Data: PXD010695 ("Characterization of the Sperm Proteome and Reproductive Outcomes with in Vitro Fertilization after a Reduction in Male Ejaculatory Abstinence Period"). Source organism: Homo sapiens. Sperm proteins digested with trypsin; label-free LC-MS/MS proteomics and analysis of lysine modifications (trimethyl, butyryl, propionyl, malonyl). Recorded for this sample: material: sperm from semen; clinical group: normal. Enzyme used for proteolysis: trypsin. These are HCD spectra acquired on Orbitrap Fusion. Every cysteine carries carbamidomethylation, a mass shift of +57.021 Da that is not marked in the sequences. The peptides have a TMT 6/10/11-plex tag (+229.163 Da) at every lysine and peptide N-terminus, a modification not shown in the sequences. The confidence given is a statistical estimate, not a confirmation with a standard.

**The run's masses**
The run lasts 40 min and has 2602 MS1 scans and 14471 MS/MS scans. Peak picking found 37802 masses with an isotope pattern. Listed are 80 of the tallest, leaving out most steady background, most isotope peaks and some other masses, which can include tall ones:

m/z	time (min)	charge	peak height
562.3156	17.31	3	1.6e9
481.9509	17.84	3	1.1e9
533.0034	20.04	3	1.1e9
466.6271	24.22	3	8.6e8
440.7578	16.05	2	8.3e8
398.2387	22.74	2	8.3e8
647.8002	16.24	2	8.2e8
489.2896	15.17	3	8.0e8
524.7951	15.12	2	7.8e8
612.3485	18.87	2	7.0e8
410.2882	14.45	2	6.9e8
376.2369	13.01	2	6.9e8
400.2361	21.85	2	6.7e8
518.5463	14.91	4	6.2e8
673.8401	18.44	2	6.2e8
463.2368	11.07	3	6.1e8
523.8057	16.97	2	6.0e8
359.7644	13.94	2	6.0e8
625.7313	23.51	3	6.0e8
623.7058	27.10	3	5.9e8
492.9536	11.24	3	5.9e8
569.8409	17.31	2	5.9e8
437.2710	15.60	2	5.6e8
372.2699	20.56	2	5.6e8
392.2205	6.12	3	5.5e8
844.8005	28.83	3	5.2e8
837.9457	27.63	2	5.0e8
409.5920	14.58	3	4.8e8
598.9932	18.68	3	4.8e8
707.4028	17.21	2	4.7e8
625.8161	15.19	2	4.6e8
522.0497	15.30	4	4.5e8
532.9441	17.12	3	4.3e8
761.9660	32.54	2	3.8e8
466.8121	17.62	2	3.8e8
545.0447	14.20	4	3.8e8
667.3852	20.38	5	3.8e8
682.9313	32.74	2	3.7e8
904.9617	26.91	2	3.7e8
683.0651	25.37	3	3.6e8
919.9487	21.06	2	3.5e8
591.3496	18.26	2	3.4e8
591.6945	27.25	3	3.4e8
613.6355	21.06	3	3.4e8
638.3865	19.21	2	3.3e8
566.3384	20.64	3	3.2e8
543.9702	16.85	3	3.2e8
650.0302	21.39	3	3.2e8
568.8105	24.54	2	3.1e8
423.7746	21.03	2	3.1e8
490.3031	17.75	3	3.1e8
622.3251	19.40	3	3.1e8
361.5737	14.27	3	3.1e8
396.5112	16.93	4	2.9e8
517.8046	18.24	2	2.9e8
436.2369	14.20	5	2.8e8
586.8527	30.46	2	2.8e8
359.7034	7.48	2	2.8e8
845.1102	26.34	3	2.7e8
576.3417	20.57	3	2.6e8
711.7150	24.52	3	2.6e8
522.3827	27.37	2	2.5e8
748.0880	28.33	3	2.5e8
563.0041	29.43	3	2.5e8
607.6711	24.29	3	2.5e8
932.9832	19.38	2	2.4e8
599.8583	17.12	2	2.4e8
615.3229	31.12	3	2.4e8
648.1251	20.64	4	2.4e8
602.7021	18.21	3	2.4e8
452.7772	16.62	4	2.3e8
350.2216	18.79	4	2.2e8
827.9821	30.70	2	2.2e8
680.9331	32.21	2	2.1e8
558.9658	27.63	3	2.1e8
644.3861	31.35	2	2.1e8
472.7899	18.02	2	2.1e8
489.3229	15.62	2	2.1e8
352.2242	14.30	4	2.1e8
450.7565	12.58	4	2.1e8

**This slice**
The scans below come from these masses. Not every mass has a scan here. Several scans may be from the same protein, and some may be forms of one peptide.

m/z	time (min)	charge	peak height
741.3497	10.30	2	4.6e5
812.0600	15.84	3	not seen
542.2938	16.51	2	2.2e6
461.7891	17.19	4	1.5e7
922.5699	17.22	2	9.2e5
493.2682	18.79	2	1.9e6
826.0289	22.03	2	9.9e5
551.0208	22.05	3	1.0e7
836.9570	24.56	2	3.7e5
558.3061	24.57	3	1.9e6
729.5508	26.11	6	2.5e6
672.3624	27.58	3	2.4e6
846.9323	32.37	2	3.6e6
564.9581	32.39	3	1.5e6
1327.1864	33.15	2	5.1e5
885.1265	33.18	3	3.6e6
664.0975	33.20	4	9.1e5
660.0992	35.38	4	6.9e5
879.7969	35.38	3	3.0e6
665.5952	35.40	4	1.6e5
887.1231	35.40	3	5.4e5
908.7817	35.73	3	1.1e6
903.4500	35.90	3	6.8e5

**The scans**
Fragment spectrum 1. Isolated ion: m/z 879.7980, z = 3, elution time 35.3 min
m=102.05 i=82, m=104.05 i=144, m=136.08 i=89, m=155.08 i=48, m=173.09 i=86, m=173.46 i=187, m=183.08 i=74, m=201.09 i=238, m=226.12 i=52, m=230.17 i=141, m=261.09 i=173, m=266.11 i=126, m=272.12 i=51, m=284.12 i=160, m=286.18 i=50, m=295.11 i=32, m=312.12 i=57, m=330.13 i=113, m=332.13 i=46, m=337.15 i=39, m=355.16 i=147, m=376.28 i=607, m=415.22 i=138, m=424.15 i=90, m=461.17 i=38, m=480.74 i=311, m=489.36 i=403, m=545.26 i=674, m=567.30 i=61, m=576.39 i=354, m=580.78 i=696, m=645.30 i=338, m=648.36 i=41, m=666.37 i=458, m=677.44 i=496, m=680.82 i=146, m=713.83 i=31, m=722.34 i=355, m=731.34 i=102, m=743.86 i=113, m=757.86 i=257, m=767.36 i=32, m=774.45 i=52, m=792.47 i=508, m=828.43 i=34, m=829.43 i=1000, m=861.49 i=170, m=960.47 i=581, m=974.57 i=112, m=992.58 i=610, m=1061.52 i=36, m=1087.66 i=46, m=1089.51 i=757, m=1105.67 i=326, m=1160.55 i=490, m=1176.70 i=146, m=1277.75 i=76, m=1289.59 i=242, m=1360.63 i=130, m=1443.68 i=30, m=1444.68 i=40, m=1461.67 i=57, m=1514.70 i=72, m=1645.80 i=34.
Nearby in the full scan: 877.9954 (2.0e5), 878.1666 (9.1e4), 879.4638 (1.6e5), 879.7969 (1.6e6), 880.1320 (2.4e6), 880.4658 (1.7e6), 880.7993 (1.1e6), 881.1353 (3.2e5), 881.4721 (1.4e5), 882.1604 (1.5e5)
Rank 1: YSSVYMEAEATALLSDTSLK 0.99
Peak labels: 376.28 is y1 +K, 489.36 is y2 +L, 576.39 is y3 +S, 677.44 is y4 +T, 792.47 is y5 +D, 992.58 is y7 +LS, 1105.67 is y8 +L, 1176.70 is y9 +A, 1277.75 is y10 +T, 567.30 is b3 +YSS, 666.37 is b4 +V, 829.43 is b5 +Y, 960.47 is b6 +M, 1089.51 is b7 +E, 1160.55 is b8 +A, 1289.59 is b9 +E, 1360.63 is b10 +A, 1461.67 is b11 +T, 1645.80 is b13 +AL, 774.45 is y5-H2O, 861.49 is y6-H2O, 974.57 is y7-H2O, 1087.66 is y8-H2O, 648.36 is b4-H2O, 1443.68 is b11-H2O, 1514.70 is b12-H2O, 1061.52 is a7, 155.08 is int. AT-H2O, 173.09 is int. AT, 183.08 is int. EA-H2O, 201.09 is int. EA, 261.09 is int. ME, 272.12 is int. AEA, 286.18 is int. TAL, 295.11 is int. YM, 312.12 is int. EAE-H2O, 330.13 is int. EAE, 332.13 is int. MEA, 424.15 is int. YME, 461.17 is int. MEAE, 102.05 is immonium E, 104.05 is immonium M, 136.08 is immonium Y, 230.17 is cleaved tag, 1444.68 is b11-H2O isotope

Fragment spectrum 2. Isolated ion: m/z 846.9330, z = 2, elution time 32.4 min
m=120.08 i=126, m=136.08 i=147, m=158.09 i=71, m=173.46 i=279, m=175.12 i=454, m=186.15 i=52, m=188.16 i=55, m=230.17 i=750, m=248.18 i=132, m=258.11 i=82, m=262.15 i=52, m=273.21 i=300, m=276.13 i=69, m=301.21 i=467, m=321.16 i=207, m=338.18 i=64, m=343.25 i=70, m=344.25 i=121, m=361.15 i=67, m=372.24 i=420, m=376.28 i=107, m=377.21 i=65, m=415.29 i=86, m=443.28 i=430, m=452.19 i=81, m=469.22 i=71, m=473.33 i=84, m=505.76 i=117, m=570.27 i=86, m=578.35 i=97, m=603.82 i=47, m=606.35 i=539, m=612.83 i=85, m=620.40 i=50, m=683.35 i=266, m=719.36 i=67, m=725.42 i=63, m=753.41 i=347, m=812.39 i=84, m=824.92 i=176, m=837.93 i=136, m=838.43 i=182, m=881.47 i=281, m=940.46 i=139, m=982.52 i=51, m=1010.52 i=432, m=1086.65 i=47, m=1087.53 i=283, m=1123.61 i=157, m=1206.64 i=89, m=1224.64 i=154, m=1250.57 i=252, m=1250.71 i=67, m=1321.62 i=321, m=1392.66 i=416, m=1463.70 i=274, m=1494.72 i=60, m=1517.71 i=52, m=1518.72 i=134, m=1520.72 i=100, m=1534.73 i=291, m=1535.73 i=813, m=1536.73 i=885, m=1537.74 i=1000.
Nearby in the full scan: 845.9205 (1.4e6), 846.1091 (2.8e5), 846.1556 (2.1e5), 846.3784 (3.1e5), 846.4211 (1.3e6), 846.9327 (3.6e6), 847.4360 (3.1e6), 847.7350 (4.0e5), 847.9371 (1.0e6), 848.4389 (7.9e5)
Rank 1: AAAYFQELTMYR 0.99
Peak labels: 175.12 is y1 +R, 338.18 is y2 +Y, 469.22 is y3 +M, 570.27 is y4 +T, 683.35 is y5 +L, 812.39 is y6 +E, 940.46 is y7 +Q, 1087.53 is y8 +F, 1321.62 is y10 +AY, 1392.66 is y11 +A, 301.21 is b1 +A, 372.24 is b2 +A, 443.28 is b3 +A, 606.35 is b4 +Y, 753.41 is b5 +F, 881.47 is b6 +Q, 1010.52 is b7 +E, 1123.61 is b8 +L, 1224.64 is b9 +T, 158.09 is y1-NH3, 321.16 is y2-NH3, 452.19 is y3-NH3, 1206.64 is b9-H2O, 273.21 is a1, 344.25 is a2, 415.29 is a3, 578.35 is a4, 725.42 is a5, 982.52 is a7, 837.93 is p-H2O++, 838.43 is p-NH3++, 258.11 is int. QE, 276.13 is int. FQ, 120.08 is immonium F, 136.08 is immonium Y, 230.17 is cleaved tag

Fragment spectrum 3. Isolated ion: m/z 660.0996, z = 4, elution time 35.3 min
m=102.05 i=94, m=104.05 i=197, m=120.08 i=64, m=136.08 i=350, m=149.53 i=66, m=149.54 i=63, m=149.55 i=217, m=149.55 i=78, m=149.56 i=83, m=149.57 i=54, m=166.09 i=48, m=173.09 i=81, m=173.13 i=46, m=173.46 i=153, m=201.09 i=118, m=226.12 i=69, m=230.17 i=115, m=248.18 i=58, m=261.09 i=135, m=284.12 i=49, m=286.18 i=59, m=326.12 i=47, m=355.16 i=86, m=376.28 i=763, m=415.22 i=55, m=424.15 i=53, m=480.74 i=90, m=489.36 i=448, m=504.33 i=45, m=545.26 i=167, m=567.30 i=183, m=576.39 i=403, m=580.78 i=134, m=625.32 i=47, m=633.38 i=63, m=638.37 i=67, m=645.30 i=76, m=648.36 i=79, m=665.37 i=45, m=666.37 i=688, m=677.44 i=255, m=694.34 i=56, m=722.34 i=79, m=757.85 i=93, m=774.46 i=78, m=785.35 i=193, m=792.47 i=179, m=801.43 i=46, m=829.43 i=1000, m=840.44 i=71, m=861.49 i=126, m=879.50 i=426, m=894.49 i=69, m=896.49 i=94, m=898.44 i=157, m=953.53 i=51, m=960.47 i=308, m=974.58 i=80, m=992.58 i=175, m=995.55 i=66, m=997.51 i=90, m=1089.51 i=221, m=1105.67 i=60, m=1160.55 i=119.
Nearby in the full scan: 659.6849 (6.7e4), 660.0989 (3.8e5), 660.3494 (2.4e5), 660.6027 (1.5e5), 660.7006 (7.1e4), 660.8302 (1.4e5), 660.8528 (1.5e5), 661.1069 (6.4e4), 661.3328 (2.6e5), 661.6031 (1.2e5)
Same neutral mass as scan 1, at another charge and at about the same time. The peaks in common include that scan's b8, y1, y2, y3, y4, y5, y7 and y8.
Rank 1: YSSVYMEAEATALLSDTSLK 0.99
Peak labels: 376.28 is y1 +K, 489.36 is y2 +L, 576.39 is y3 +S, 677.44 is y4 +T, 792.47 is y5 +D, 879.50 is y6 +S, 992.58 is y7 +L, 1105.67 is y8 +L, 567.30 is b3 +YSS, 666.37 is b4 +V, 829.43 is b5 +Y, 960.47 is b6 +M, 1089.51 is b7 +E, 1160.55 is b8 +A, 774.46 is y5-H2O, 861.49 is y6-H2O, 974.58 is y7-H2O, 648.36 is b4-H2O, 638.37 is a4, 801.43 is a5, 173.09 is int. AT, 201.09 is int. EA, 261.09 is int. ME, 286.18 is int. TAL, 424.15 is int. YME, 102.05 is immonium E, 104.05 is immonium M, 136.08 is immonium Y, 230.17 is cleaved tag

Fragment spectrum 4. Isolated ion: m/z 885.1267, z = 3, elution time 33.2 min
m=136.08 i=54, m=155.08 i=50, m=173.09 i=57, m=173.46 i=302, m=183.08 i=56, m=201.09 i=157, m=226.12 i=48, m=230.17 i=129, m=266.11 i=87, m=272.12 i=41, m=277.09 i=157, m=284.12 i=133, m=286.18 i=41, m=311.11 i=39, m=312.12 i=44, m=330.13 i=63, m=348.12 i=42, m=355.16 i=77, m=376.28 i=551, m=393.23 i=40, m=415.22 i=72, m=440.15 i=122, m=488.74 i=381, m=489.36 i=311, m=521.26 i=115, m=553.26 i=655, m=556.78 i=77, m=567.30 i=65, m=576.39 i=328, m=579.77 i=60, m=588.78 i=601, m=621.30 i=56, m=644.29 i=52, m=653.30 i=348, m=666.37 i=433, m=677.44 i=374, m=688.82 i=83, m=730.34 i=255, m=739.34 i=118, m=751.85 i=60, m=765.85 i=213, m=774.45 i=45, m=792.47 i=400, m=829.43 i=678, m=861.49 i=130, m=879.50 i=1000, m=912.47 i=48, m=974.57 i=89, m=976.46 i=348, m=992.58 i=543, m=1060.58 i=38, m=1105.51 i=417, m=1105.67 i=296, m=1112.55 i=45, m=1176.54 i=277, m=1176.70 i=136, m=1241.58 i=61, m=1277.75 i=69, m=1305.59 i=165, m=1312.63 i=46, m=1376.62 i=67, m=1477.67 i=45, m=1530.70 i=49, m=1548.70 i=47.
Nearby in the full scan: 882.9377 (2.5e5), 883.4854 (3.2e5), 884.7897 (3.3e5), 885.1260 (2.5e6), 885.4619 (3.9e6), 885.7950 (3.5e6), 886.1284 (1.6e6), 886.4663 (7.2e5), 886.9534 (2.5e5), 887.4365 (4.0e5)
Compared with scan 1, the neutral mass is about 15.99 Da heavier. Recurring here: scan 1's y2, y3, y4, y5, y7, y8, y9 and y10. Moved by the same mass: scan 1's b6 to 976.46, b7 to 1105.51, b8 to 1176.54, b9 to 1305.59, b10 to 1376.62.
Rank 1: YSSVYM(ox)EAEATALLSDTSLK 0.99
Peak labels: 376.28 is y1 +K, 489.36 is y2 +L, 576.39 is y3 +S, 677.44 is y4 +T, 792.47 is y5 +D, 879.50 is y6 +S, 992.58 is y7 +L, 1105.67 is y8 +L, 1176.70 is y9 +A, 1277.75 is y10 +T, 393.23 is b1 +Y, 567.30 is b3 +SS, 666.37 is b4 +V, 829.43 is b5 +Y, 976.46 is b6 +M(ox), 1105.51 is b7 +E, 1176.54 is b8 +A, 1305.59 is b9 +E, 1376.62 is b10 +A, 1477.67 is b11 +T, 1548.70 is b12 +A, 774.45 is y5-H2O, 861.49 is y6-H2O, 974.57 is y7-H2O, 912.47 is b6-CH4SO, 1112.55 is b8-CH4SO, 1241.58 is b9-CH4SO, 1312.63 is b10-CH4SO, 1530.70 is b12-H2O, 155.08 is int. AT-H2O, 173.09 is int. AT, 183.08 is int. EA-H2O, 201.09 is int. EA, 272.12 is int. AEA, 277.09 is int. M(ox)E, 286.18 is int. TAL, 311.11 is int. YM(ox), 312.12 is int. EAE-H2O, 330.13 is int. EAE, 348.12 is int. M(ox)EA, 440.15 is int. YM(ox)E, 136.08 is immonium Y, 230.17 is cleaved tag

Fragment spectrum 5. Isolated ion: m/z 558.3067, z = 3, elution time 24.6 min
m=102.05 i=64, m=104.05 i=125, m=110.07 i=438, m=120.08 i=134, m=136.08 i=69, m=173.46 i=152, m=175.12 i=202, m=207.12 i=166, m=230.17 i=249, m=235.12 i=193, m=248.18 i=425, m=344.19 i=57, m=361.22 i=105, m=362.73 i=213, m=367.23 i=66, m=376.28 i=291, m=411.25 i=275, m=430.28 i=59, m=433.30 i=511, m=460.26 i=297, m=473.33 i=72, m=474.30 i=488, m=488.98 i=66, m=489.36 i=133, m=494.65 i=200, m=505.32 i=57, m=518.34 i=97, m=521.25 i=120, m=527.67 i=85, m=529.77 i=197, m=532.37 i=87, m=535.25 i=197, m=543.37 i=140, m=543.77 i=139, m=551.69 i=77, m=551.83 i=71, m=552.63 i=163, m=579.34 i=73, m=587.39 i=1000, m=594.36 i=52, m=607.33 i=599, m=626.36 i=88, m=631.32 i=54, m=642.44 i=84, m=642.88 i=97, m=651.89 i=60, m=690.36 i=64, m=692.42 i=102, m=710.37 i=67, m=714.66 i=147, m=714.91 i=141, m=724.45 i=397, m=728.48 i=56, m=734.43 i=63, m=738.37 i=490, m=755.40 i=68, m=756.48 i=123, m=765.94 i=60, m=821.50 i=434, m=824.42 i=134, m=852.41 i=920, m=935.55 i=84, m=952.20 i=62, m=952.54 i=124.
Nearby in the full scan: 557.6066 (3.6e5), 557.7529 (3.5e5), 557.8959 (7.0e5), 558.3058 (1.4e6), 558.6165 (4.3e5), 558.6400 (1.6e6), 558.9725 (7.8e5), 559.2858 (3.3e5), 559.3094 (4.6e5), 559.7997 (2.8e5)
Rank 1: TEFMNPHLISVR 0.99
Peak labels: 175.12 is y1 +R, 361.22 is y3 +SV, 474.30 is y4 +I, 587.39 is y5 +L, 724.45 is y6 +H, 362.73 is y6++, 821.50 is y7 +P, 411.25 is y7++, 935.55 is y8 +N, 460.26 is b2 +TE, 607.33 is b3 +F, 738.37 is b4 +M, 852.41 is b5 +N, 543.77 is b7++ +PH, 344.19 is y3-NH3, 535.25 is b7-NH3++, 579.34 is a3, 710.37 is a4, 824.42 is a5, 552.63 is p-NH3+++, 207.12 is int. PH-CO, 235.12 is int. PH, 102.05 is immonium E, 104.05 is immonium M, 110.07 is immonium H, 120.08 is immonium F, 230.17 is cleaved tag

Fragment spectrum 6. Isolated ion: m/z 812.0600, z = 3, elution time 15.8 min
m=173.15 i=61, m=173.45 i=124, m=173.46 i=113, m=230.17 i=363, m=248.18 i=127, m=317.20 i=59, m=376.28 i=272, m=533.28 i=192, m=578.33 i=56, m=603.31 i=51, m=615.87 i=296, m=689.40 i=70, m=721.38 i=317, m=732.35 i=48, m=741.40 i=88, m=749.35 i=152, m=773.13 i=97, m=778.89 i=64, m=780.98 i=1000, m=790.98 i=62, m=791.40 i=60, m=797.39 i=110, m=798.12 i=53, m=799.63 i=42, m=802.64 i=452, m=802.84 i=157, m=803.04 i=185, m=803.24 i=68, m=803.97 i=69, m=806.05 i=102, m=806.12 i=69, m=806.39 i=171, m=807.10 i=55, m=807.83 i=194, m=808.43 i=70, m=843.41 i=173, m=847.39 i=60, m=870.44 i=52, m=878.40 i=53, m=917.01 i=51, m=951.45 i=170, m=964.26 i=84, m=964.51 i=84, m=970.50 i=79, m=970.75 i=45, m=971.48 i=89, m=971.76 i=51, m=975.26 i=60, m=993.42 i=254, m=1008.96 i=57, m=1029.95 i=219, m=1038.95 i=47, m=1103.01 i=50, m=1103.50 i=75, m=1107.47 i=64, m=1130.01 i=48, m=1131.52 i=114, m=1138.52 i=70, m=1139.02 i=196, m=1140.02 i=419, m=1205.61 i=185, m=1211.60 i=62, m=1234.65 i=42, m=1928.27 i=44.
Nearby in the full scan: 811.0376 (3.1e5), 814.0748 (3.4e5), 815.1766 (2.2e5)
Rank 1: STDTDEDNVTRTEYSDK 0.99
Peak labels: 376.28 is y1 +K, 578.33 is y3 +SD, 741.40 is y4 +Y, 870.44 is y5 +E, 971.48 is y6 +T, 721.38 is y10++, 778.89 is y11++ +D, 843.41 is y12++ +E, 951.45 is y14++ +TD, 1008.96 is y15++ +D, 317.20 is b1 +S, 533.28 is b3 +TD, 749.35 is b5 +TD, 878.40 is b6 +E, 993.42 is b7 +D, 1107.47 is b8 +N, 732.35 is b11++ +VTR, 847.39 is b13++ +TE, 1029.95 is b16++ +YSD, 1211.60 is y8-NH3, 806.05 is p-H2O+++, 806.39 is p-NH3+++, 230.17 is cleaved tag

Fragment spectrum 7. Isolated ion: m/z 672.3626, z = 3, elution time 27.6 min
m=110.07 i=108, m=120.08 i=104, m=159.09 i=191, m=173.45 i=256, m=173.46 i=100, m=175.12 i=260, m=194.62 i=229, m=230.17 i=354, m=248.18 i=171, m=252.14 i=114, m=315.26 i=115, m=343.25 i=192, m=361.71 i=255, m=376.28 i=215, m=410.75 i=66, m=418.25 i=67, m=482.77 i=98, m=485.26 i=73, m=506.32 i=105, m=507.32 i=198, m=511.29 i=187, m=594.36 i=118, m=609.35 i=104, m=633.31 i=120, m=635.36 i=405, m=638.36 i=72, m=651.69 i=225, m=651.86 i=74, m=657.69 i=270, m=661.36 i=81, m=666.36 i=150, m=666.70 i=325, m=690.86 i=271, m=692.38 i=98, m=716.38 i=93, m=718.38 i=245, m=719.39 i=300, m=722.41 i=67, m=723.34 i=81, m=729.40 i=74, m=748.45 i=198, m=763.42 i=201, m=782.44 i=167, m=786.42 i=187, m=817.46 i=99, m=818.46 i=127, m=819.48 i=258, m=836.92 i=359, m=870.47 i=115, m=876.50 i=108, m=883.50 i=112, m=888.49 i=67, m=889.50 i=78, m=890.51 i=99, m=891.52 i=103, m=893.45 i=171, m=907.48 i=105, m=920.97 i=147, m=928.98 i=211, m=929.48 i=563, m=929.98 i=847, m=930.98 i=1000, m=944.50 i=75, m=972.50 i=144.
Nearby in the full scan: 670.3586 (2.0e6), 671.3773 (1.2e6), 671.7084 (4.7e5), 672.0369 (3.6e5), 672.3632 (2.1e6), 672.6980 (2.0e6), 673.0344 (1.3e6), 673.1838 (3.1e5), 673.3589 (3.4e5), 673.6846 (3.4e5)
Rank 1: not identified

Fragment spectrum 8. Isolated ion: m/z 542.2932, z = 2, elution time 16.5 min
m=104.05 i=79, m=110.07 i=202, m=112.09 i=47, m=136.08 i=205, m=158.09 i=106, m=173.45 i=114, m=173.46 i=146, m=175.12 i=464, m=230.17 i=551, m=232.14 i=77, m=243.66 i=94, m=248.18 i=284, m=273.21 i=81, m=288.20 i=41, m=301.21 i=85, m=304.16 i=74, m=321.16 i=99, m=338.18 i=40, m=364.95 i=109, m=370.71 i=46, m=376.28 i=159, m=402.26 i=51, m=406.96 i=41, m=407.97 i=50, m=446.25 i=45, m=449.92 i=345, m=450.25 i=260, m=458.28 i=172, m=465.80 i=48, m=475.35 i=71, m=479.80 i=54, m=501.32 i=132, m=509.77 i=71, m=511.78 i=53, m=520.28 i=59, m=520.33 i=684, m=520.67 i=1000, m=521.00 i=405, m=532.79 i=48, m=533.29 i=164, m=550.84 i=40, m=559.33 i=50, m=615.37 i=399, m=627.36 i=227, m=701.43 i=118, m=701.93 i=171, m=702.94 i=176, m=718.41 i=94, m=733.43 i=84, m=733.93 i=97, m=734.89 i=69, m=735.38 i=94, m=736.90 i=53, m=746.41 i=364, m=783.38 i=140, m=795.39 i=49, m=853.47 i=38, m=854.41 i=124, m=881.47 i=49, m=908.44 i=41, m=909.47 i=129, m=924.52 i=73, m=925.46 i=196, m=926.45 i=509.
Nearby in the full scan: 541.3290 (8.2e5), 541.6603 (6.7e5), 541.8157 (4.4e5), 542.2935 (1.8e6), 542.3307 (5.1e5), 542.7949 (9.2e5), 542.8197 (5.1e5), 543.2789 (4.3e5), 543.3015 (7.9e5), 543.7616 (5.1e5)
Rank 1: ATVNMYR 0.99
Peak labels: 175.12 is y1 +R, 338.18 is y2 +Y, 783.38 is y6, 301.21 is b1 +A, 402.26 is b2 +T, 501.32 is b3 +V, 615.37 is b4 +N, 746.41 is b5 +M, 909.47 is b6 +Y, 158.09 is y1-NH3, 321.16 is y2-NH3, 273.21 is a1, 718.41 is a5, 881.47 is a6, 533.29 is p-H2O++, 104.05 is immonium M, 112.09 is immonium R-NH3, 136.08 is immonium Y, 230.17 is cleaved tag

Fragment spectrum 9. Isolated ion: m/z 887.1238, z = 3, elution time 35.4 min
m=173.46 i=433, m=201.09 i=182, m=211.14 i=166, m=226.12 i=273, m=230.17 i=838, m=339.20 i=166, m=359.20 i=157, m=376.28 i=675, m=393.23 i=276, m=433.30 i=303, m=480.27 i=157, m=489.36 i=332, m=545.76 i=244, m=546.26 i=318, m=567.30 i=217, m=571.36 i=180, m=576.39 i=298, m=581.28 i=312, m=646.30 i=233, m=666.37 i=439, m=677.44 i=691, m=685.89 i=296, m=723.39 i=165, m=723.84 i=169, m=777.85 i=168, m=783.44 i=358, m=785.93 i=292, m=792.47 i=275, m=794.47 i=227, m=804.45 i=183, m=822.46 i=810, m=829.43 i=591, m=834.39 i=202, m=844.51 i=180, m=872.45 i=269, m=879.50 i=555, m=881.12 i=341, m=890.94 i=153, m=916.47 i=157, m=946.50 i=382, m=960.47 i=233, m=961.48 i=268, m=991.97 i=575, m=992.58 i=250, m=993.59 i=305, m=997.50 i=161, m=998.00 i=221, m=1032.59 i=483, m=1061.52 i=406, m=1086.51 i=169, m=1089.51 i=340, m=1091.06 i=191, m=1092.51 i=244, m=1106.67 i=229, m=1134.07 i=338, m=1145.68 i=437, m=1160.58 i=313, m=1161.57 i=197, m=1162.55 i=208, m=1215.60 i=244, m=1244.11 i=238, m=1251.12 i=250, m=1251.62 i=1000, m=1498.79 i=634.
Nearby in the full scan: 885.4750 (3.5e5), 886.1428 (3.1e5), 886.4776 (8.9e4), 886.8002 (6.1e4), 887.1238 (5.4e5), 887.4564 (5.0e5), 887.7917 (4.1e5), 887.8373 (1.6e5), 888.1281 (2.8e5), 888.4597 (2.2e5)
Against scan 1, this peptide measures about 21.98 Da heavier. The peaks in common include scan 1's b6, b7, y1, y2, y3, y4, y5 and y7.
Rank 1: YSSVYMEAEATALLSDTSLK plus a sodium ion in place of a proton (+21.982 Da), site not determined 0.90
Peak labels: 376.28 is y1 +K, 489.36 is y2 +L, 576.39 is y3 +S, 677.44 is y4 +T, 792.47 is y5 +D, 879.50 is y6 +S, 992.58 is y7 +L, 785.93 is y13++, 997.50 is y16++ +YME, 1134.07 is y19++ +SSV, 393.23 is b1 +Y, 480.27 is b2 +S, 567.30 is b3 +S, 666.37 is b4 +V, 829.43 is b5 +Y, 960.47 is b6 +M, 1089.51 is b7 +E, 1061.52 is a7, 881.12 is p-H2O+++, 230.17 is cleaved tag, 961.48 is b6 isotope, 993.59 is y7 isotope, 998.00 is y16++ isotope

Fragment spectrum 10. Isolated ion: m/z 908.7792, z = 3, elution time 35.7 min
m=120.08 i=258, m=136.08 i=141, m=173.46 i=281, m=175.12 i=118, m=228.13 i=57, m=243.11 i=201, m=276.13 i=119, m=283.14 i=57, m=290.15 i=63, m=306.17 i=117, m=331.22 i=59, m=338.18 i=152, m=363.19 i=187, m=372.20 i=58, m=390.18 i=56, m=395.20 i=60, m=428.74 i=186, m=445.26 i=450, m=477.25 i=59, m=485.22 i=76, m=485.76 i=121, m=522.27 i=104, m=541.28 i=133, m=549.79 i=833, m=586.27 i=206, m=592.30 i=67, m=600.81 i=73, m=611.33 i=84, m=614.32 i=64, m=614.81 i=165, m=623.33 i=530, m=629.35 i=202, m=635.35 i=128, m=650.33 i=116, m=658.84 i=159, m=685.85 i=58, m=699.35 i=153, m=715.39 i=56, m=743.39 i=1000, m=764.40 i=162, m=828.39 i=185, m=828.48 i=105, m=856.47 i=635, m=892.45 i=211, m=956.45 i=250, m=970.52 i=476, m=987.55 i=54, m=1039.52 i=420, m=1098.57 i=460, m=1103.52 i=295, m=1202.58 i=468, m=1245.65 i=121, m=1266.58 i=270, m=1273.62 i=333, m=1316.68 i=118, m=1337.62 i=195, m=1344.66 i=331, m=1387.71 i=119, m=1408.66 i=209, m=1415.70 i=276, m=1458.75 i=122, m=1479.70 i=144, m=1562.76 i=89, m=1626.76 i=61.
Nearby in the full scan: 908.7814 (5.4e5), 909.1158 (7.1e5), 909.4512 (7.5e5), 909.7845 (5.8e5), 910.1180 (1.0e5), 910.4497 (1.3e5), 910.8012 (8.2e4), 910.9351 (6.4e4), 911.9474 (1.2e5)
Rank 1: TNPSNINQFAAAYFQELTM(ox)YR 0.99
Peak labels: 175.12 is y1 +R, 338.18 is y2 +Y, 485.22 is y3 +M(ox), 586.27 is y4 +T, 699.35 is y5 +L, 828.39 is y6 +E, 956.45 is y7 +Q, 1103.52 is y8 +F, 1266.58 is y9 +Y, 1337.62 is y10 +A, 1408.66 is y11 +A, 1479.70 is y12 +A, 1626.76 is y13 +F, 331.22 is b1 +T, 445.26 is b2 +N, 629.35 is b4 +PS, 743.39 is b5 +N, 856.47 is b6 +I, 970.52 is b7 +N, 1098.57 is b8 +Q, 1245.65 is b9 +F, 1316.68 is b10 +A, 1387.71 is b11 +A, 1458.75 is b12 +A, 522.27 is y4-CH4SO, 635.35 is y5-CH4SO, 764.40 is y6-CH4SO, 892.45 is y7-CH4SO, 1039.52 is y8-CH4SO, 1202.58 is y9-CH4SO, 1273.62 is y10-CH4SO, 1344.66 is y11-CH4SO, 1415.70 is y12-CH4SO, 1562.76 is y13-CH4SO, 611.33 is b4-H2O, 715.39 is a5, 828.48 is a6, 228.13 is int. NI, 243.11 is int. NQ, 276.13 is int. QF, 290.15 is int. FAA, 390.18 is int. NQF, 120.08 is immonium F, 136.08 is immonium Y

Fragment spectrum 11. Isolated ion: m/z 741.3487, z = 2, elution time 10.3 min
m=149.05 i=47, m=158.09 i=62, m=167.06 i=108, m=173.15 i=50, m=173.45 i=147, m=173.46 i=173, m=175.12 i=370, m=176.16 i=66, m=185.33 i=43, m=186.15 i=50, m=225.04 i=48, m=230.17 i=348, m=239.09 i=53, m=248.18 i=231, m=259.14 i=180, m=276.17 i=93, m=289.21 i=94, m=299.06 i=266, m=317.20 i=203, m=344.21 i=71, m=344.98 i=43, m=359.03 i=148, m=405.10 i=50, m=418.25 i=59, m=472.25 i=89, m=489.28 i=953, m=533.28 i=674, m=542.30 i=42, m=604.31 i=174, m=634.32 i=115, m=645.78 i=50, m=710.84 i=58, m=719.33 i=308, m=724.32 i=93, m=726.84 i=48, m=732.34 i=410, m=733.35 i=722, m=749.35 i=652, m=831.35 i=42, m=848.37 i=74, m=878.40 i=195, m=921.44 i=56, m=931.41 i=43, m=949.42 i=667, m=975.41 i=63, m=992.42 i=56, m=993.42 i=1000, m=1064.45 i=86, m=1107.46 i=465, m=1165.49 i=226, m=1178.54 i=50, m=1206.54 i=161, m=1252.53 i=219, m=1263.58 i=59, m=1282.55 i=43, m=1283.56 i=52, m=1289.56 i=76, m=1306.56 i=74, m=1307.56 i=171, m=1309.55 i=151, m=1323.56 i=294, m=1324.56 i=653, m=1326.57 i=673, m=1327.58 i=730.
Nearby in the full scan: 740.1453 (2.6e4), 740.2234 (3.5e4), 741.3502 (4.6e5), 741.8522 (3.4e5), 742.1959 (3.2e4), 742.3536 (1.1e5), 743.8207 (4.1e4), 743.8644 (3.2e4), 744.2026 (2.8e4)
Relative to scan 6, the neutral mass is about 952.48 Da lighter. Shared peaks include that scan's b1, b3, b5, b6, b7 and b8.
Rank 1: STDTDEDNVTR 0.99
Peak labels: 175.12 is y1 +R, 276.17 is y2 +T, 489.28 is y4 +NV, 604.31 is y5 +D, 733.35 is y6 +E, 848.37 is y7 +D, 949.42 is y8 +T, 1064.45 is y9 +D, 1165.49 is y10 +T, 317.20 is b1 +S, 418.25 is b2 +T, 533.28 is b3 +D, 634.32 is b4 +T, 749.35 is b5 +D, 878.40 is b6 +E, 993.42 is b7 +D, 1107.46 is b8 +N, 1206.54 is b9 +V, 158.09 is y1-NH3, 259.14 is y2-NH3, 472.25 is y4-NH3, 831.35 is y7-NH3, 931.41 is y8-H2O, 975.41 is b7-H2O, 289.21 is a1, 1178.54 is a9, 732.34 is p-H2O++, 230.17 is cleaved tag

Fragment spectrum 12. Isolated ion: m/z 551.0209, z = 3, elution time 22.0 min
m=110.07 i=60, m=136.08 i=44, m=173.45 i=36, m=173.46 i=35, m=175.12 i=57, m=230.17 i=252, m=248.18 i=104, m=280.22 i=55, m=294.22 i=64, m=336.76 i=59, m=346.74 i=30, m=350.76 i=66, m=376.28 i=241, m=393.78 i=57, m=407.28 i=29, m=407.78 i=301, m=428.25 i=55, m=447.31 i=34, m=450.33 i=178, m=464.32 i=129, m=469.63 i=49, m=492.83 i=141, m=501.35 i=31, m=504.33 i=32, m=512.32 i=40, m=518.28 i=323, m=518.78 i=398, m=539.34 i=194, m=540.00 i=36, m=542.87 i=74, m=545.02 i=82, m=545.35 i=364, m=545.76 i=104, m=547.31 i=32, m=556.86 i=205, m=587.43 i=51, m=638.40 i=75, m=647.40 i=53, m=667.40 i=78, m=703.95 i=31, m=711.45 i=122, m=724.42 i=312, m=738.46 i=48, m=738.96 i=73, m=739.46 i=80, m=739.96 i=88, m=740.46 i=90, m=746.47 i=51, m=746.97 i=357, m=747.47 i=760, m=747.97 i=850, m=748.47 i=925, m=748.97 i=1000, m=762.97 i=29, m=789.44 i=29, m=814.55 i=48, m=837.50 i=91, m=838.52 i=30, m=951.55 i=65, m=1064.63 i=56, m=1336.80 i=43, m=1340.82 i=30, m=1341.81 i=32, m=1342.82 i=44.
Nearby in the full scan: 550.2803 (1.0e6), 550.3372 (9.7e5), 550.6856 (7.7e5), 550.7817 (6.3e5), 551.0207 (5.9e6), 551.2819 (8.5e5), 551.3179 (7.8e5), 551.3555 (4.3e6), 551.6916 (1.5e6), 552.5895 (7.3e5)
Rank 1: KLNLGQYK 0.99
Peak labels: 376.28 is y1 +K, 539.34 is y2 +Y, 667.40 is y3 +Q, 724.42 is y4 +G, 837.50 is y5 +L, 951.55 is y6 +N, 1064.63 is y7 +L, 587.43 is b1 +K, 294.22 is b1++, 350.76 is b2++ +L, 814.55 is b3 +N, 407.78 is b3++, 464.32 is b4++ +L, 492.83 is b5++ +G, 556.86 is b6++ +Q, 638.40 is b7++ +Y, 545.02 is p-H2O+++, 545.35 is p-NH3+++, 136.08 is immonium Y, 230.17 is cleaved tag

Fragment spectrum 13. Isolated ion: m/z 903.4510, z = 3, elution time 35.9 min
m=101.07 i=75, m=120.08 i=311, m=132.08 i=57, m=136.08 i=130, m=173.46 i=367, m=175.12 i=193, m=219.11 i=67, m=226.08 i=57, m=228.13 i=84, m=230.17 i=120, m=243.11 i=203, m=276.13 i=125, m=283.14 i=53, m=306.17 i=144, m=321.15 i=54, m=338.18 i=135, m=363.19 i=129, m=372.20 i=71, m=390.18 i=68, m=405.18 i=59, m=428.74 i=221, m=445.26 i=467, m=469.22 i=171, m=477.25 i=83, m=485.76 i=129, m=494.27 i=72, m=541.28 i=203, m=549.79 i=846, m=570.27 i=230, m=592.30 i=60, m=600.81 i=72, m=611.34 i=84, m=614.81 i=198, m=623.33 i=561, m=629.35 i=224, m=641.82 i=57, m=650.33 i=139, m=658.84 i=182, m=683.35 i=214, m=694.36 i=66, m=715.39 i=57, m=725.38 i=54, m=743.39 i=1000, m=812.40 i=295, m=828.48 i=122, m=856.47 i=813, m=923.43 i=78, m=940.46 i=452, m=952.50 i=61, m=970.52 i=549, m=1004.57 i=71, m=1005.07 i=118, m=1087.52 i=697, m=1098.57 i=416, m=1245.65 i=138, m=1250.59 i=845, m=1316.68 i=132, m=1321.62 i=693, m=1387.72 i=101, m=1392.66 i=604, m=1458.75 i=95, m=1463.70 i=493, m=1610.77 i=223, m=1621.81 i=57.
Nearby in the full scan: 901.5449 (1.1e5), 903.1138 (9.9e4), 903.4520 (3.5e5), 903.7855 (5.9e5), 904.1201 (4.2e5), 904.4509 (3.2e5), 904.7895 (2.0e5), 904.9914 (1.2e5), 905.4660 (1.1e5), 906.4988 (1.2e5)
Relative to scan 10, this peptide measures about 15.98 Da lighter. The peaks in common include scan 10's b7, b8, b9, b10, b11, b12, y1 and y2. Moved by the same mass: that scan's y3 to 469.22, y4 to 570.27, y5 to 683.35, y6 to 812.40, y7 to 940.46.
Rank 1: TNPSNINQFAAAYFQELTMYR 0.99
Peak labels: 175.12 is y1 +R, 338.18 is y2 +Y, 469.22 is y3 +M, 570.27 is y4 +T, 683.35 is y5 +L, 812.40 is y6 +E, 940.46 is y7 +Q, 1087.52 is y8 +F, 1250.59 is y9 +Y, 1321.62 is y10 +A, 1392.66 is y11 +A, 1463.70 is y12 +A, 1610.77 is y13 +F, 445.26 is b2 +TN, 629.35 is b4 +PS, 743.39 is b5 +N, 856.47 is b6 +I, 970.52 is b7 +N, 1098.57 is b8 +Q, 1245.65 is b9 +F, 1316.68 is b10 +A, 1387.72 is b11 +A, 1458.75 is b12 +A, 1621.81 is b13 +Y, 321.15 is y2-NH3, 923.43 is y7-NH3, 611.34 is b4-H2O, 725.38 is b5-H2O, 952.50 is b7-H2O, 715.39 is a5, 828.48 is a6, 219.11 is int. FA, 228.13 is int. NI, 243.11 is int. NQ, 276.13 is int. QF, 390.18 is int. NQF, 405.18 is int. FQE, 101.07 is immonium Q, 120.08 is immonium F, 136.08 is immonium Y, 230.17 is cleaved tag

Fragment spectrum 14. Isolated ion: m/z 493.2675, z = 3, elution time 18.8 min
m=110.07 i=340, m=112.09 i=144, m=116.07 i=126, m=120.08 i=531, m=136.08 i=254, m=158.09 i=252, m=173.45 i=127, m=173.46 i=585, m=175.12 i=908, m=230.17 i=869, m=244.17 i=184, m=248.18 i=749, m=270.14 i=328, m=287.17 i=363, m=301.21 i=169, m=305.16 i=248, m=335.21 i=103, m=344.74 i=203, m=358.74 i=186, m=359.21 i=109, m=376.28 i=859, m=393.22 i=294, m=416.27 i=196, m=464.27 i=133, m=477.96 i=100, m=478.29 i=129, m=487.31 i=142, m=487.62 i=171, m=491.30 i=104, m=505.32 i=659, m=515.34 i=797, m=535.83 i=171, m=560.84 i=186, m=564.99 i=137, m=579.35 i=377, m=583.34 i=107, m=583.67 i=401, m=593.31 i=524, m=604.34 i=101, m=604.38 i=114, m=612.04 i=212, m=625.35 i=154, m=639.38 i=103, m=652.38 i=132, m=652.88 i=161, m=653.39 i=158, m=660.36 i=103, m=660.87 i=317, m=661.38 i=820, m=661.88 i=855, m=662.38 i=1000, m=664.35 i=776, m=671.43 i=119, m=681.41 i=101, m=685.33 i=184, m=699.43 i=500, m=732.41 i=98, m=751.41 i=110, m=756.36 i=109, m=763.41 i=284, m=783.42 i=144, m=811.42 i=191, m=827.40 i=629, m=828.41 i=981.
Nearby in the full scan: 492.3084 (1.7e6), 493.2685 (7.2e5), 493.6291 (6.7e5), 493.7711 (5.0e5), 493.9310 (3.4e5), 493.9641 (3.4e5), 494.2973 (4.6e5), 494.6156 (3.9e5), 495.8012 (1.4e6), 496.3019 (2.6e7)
Rank 1: none found

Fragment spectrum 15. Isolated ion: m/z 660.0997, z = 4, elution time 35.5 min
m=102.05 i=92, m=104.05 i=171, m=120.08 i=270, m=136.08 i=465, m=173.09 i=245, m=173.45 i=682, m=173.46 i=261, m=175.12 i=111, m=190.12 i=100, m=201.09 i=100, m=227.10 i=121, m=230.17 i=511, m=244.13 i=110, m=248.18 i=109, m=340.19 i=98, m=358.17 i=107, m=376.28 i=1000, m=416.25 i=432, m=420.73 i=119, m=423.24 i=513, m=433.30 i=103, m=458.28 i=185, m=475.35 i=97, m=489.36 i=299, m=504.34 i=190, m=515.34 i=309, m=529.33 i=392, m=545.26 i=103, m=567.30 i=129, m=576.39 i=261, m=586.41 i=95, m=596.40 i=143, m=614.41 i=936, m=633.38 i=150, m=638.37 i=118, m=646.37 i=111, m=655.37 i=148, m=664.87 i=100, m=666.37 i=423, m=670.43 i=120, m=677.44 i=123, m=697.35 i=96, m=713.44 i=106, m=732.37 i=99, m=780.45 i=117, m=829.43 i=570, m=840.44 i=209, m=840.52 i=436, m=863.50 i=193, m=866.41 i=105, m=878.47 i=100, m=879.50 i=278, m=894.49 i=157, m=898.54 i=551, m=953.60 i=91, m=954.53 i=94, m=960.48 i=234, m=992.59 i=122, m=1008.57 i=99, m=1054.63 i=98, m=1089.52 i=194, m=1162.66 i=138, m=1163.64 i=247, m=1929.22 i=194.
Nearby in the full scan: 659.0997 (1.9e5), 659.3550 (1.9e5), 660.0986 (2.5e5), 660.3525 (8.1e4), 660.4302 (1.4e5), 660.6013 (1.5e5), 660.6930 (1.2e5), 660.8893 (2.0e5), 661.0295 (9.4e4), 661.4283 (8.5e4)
The same precursor as scan 3 and at about the same time. Shared peaks include that scan's b6, b7, y1, y2, y3, y4, y6 and y7.
Rank 1: YSSVYMEAEATALLSDTSLK 0.99
Peak labels: 376.28 is y1 +K, 489.36 is y2 +L, 576.39 is y3 +S, 677.44 is y4 +T, 879.50 is y6 +SD, 992.59 is y7 +L, 567.30 is b3 +YSS, 666.37 is b4 +V, 829.43 is b5 +Y, 960.48 is b6 +M, 1089.52 is b7 +E, 244.13 is int. ATA, 102.05 is immonium E, 104.05 is immonium M, 136.08 is immonium Y, 230.17 is cleaved tag
Looks chimeric with: IDVLLDTFR (2+, m/z 660.89): 175.12 is y1, 423.24 is y3, 458.28 is b2, 670.43 is b4, 863.50 is y7, 898.54 is b6

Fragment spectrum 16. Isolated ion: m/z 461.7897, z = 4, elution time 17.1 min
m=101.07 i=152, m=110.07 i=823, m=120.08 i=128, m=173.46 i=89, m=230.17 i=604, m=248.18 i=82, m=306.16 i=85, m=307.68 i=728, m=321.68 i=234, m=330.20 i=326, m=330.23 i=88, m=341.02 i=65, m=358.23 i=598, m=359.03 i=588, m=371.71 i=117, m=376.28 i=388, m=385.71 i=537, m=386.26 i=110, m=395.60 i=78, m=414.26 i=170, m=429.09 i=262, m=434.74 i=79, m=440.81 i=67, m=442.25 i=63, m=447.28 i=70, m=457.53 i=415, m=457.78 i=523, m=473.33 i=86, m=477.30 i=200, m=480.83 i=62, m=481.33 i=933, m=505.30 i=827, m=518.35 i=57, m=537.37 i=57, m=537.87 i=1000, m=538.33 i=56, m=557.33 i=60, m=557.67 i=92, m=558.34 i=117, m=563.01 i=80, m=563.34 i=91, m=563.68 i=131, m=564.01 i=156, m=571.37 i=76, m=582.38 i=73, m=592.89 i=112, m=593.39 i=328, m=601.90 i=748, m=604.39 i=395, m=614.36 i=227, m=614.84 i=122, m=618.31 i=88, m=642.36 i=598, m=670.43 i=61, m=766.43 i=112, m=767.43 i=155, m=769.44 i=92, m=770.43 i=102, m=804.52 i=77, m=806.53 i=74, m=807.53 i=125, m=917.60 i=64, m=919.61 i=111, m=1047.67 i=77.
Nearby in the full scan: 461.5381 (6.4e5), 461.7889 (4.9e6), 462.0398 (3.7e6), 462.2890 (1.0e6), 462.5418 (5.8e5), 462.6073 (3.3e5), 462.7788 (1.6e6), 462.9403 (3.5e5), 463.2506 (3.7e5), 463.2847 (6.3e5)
Rank 1: QFHQIKVEK 0.99
Peak labels: 376.28 is y1 +K, 604.39 is y3 +VE, 481.33 is y4++ +K, 537.87 is y5++ +I, 601.90 is y6++ +Q, 358.23 is b1 +Q, 505.30 is b2 +F, 642.36 is b3 +H, 321.68 is b3++, 385.71 is b4++ +Q, 442.25 is b5++ +I, 414.26 is b6+++ +K, 447.28 is b7+++ +V, 592.89 is y6-H2O++, 593.39 is y6-NH3++, 330.23 is a1, 477.30 is a2, 614.36 is a3, 457.53 is p-NH3++++, 101.07 is immonium Q, 110.07 is immonium H, 120.08 is immonium F, 230.17 is cleaved tag, 457.78 is p-NH3++++ isotope

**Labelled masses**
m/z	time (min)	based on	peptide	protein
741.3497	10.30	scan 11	STDTDEDNVTR	CABYR
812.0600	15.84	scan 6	STDTDEDNVTRTEYSDK	CABYR
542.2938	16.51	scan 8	ATVNMYR	IFT172
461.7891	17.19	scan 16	QFHQIKVEK	CABYR
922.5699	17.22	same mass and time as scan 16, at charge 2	QFHQIKVEK	CABYR
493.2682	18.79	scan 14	not assigned	-
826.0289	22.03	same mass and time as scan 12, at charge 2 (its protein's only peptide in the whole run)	KLNLGQYK	TRIM69 (rests on one peptide)
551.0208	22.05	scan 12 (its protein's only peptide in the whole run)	KLNLGQYK	TRIM69 (rests on one peptide)
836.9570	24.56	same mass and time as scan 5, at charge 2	TEFMNPHLISVR	IFT172
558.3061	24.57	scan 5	TEFMNPHLISVR	IFT172
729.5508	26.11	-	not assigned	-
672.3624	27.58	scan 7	not assigned	-
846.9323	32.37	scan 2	AAAYFQELTMYR	CABYR
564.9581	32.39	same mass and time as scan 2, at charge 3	AAAYFQELTMYR	CABYR
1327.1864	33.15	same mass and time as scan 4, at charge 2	YSSVYM(ox)EAEATALLSDTSLK	CABYR
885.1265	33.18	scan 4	YSSVYM(ox)EAEATALLSDTSLK	CABYR
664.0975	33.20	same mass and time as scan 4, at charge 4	YSSVYM(ox)EAEATALLSDTSLK	CABYR
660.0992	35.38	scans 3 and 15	YSSVYMEAEATALLSDTSLK	CABYR
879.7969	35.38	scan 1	YSSVYMEAEATALLSDTSLK	CABYR
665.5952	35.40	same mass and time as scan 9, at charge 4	YSSVYMEAEATALLSDTSLK and a sodium ion in place of a proton (+21.982 Da), position not fixed by the fragments	CABYR
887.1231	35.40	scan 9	YSSVYMEAEATALLSDTSLK with a sodium ion in place of a proton (+21.982 Da); the site is not settled	CABYR
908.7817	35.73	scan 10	TNPSNINQFAAAYFQELTM(ox)YR	CABYR
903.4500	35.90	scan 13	TNPSNINQFAAAYFQELTMYR	CABYR

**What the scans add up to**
- Scans 1, 2, 3, 4, 6, 9, 10, 11, 13, 15 and 16: 6 peptides of Calcium-binding tyrosine phosphorylation-regulated protein (CABYR, O75952). These scans cover residues 28-48, 61-69, 102-118 and 374-393 of its 493 residues.
- Scans 5 and 8: 2 peptides of Intraflagellar transport protein 172 homolog (IFT172, Q9UG01). These scans cover residues 433-444 and 1060-1066 of its 1749 residues.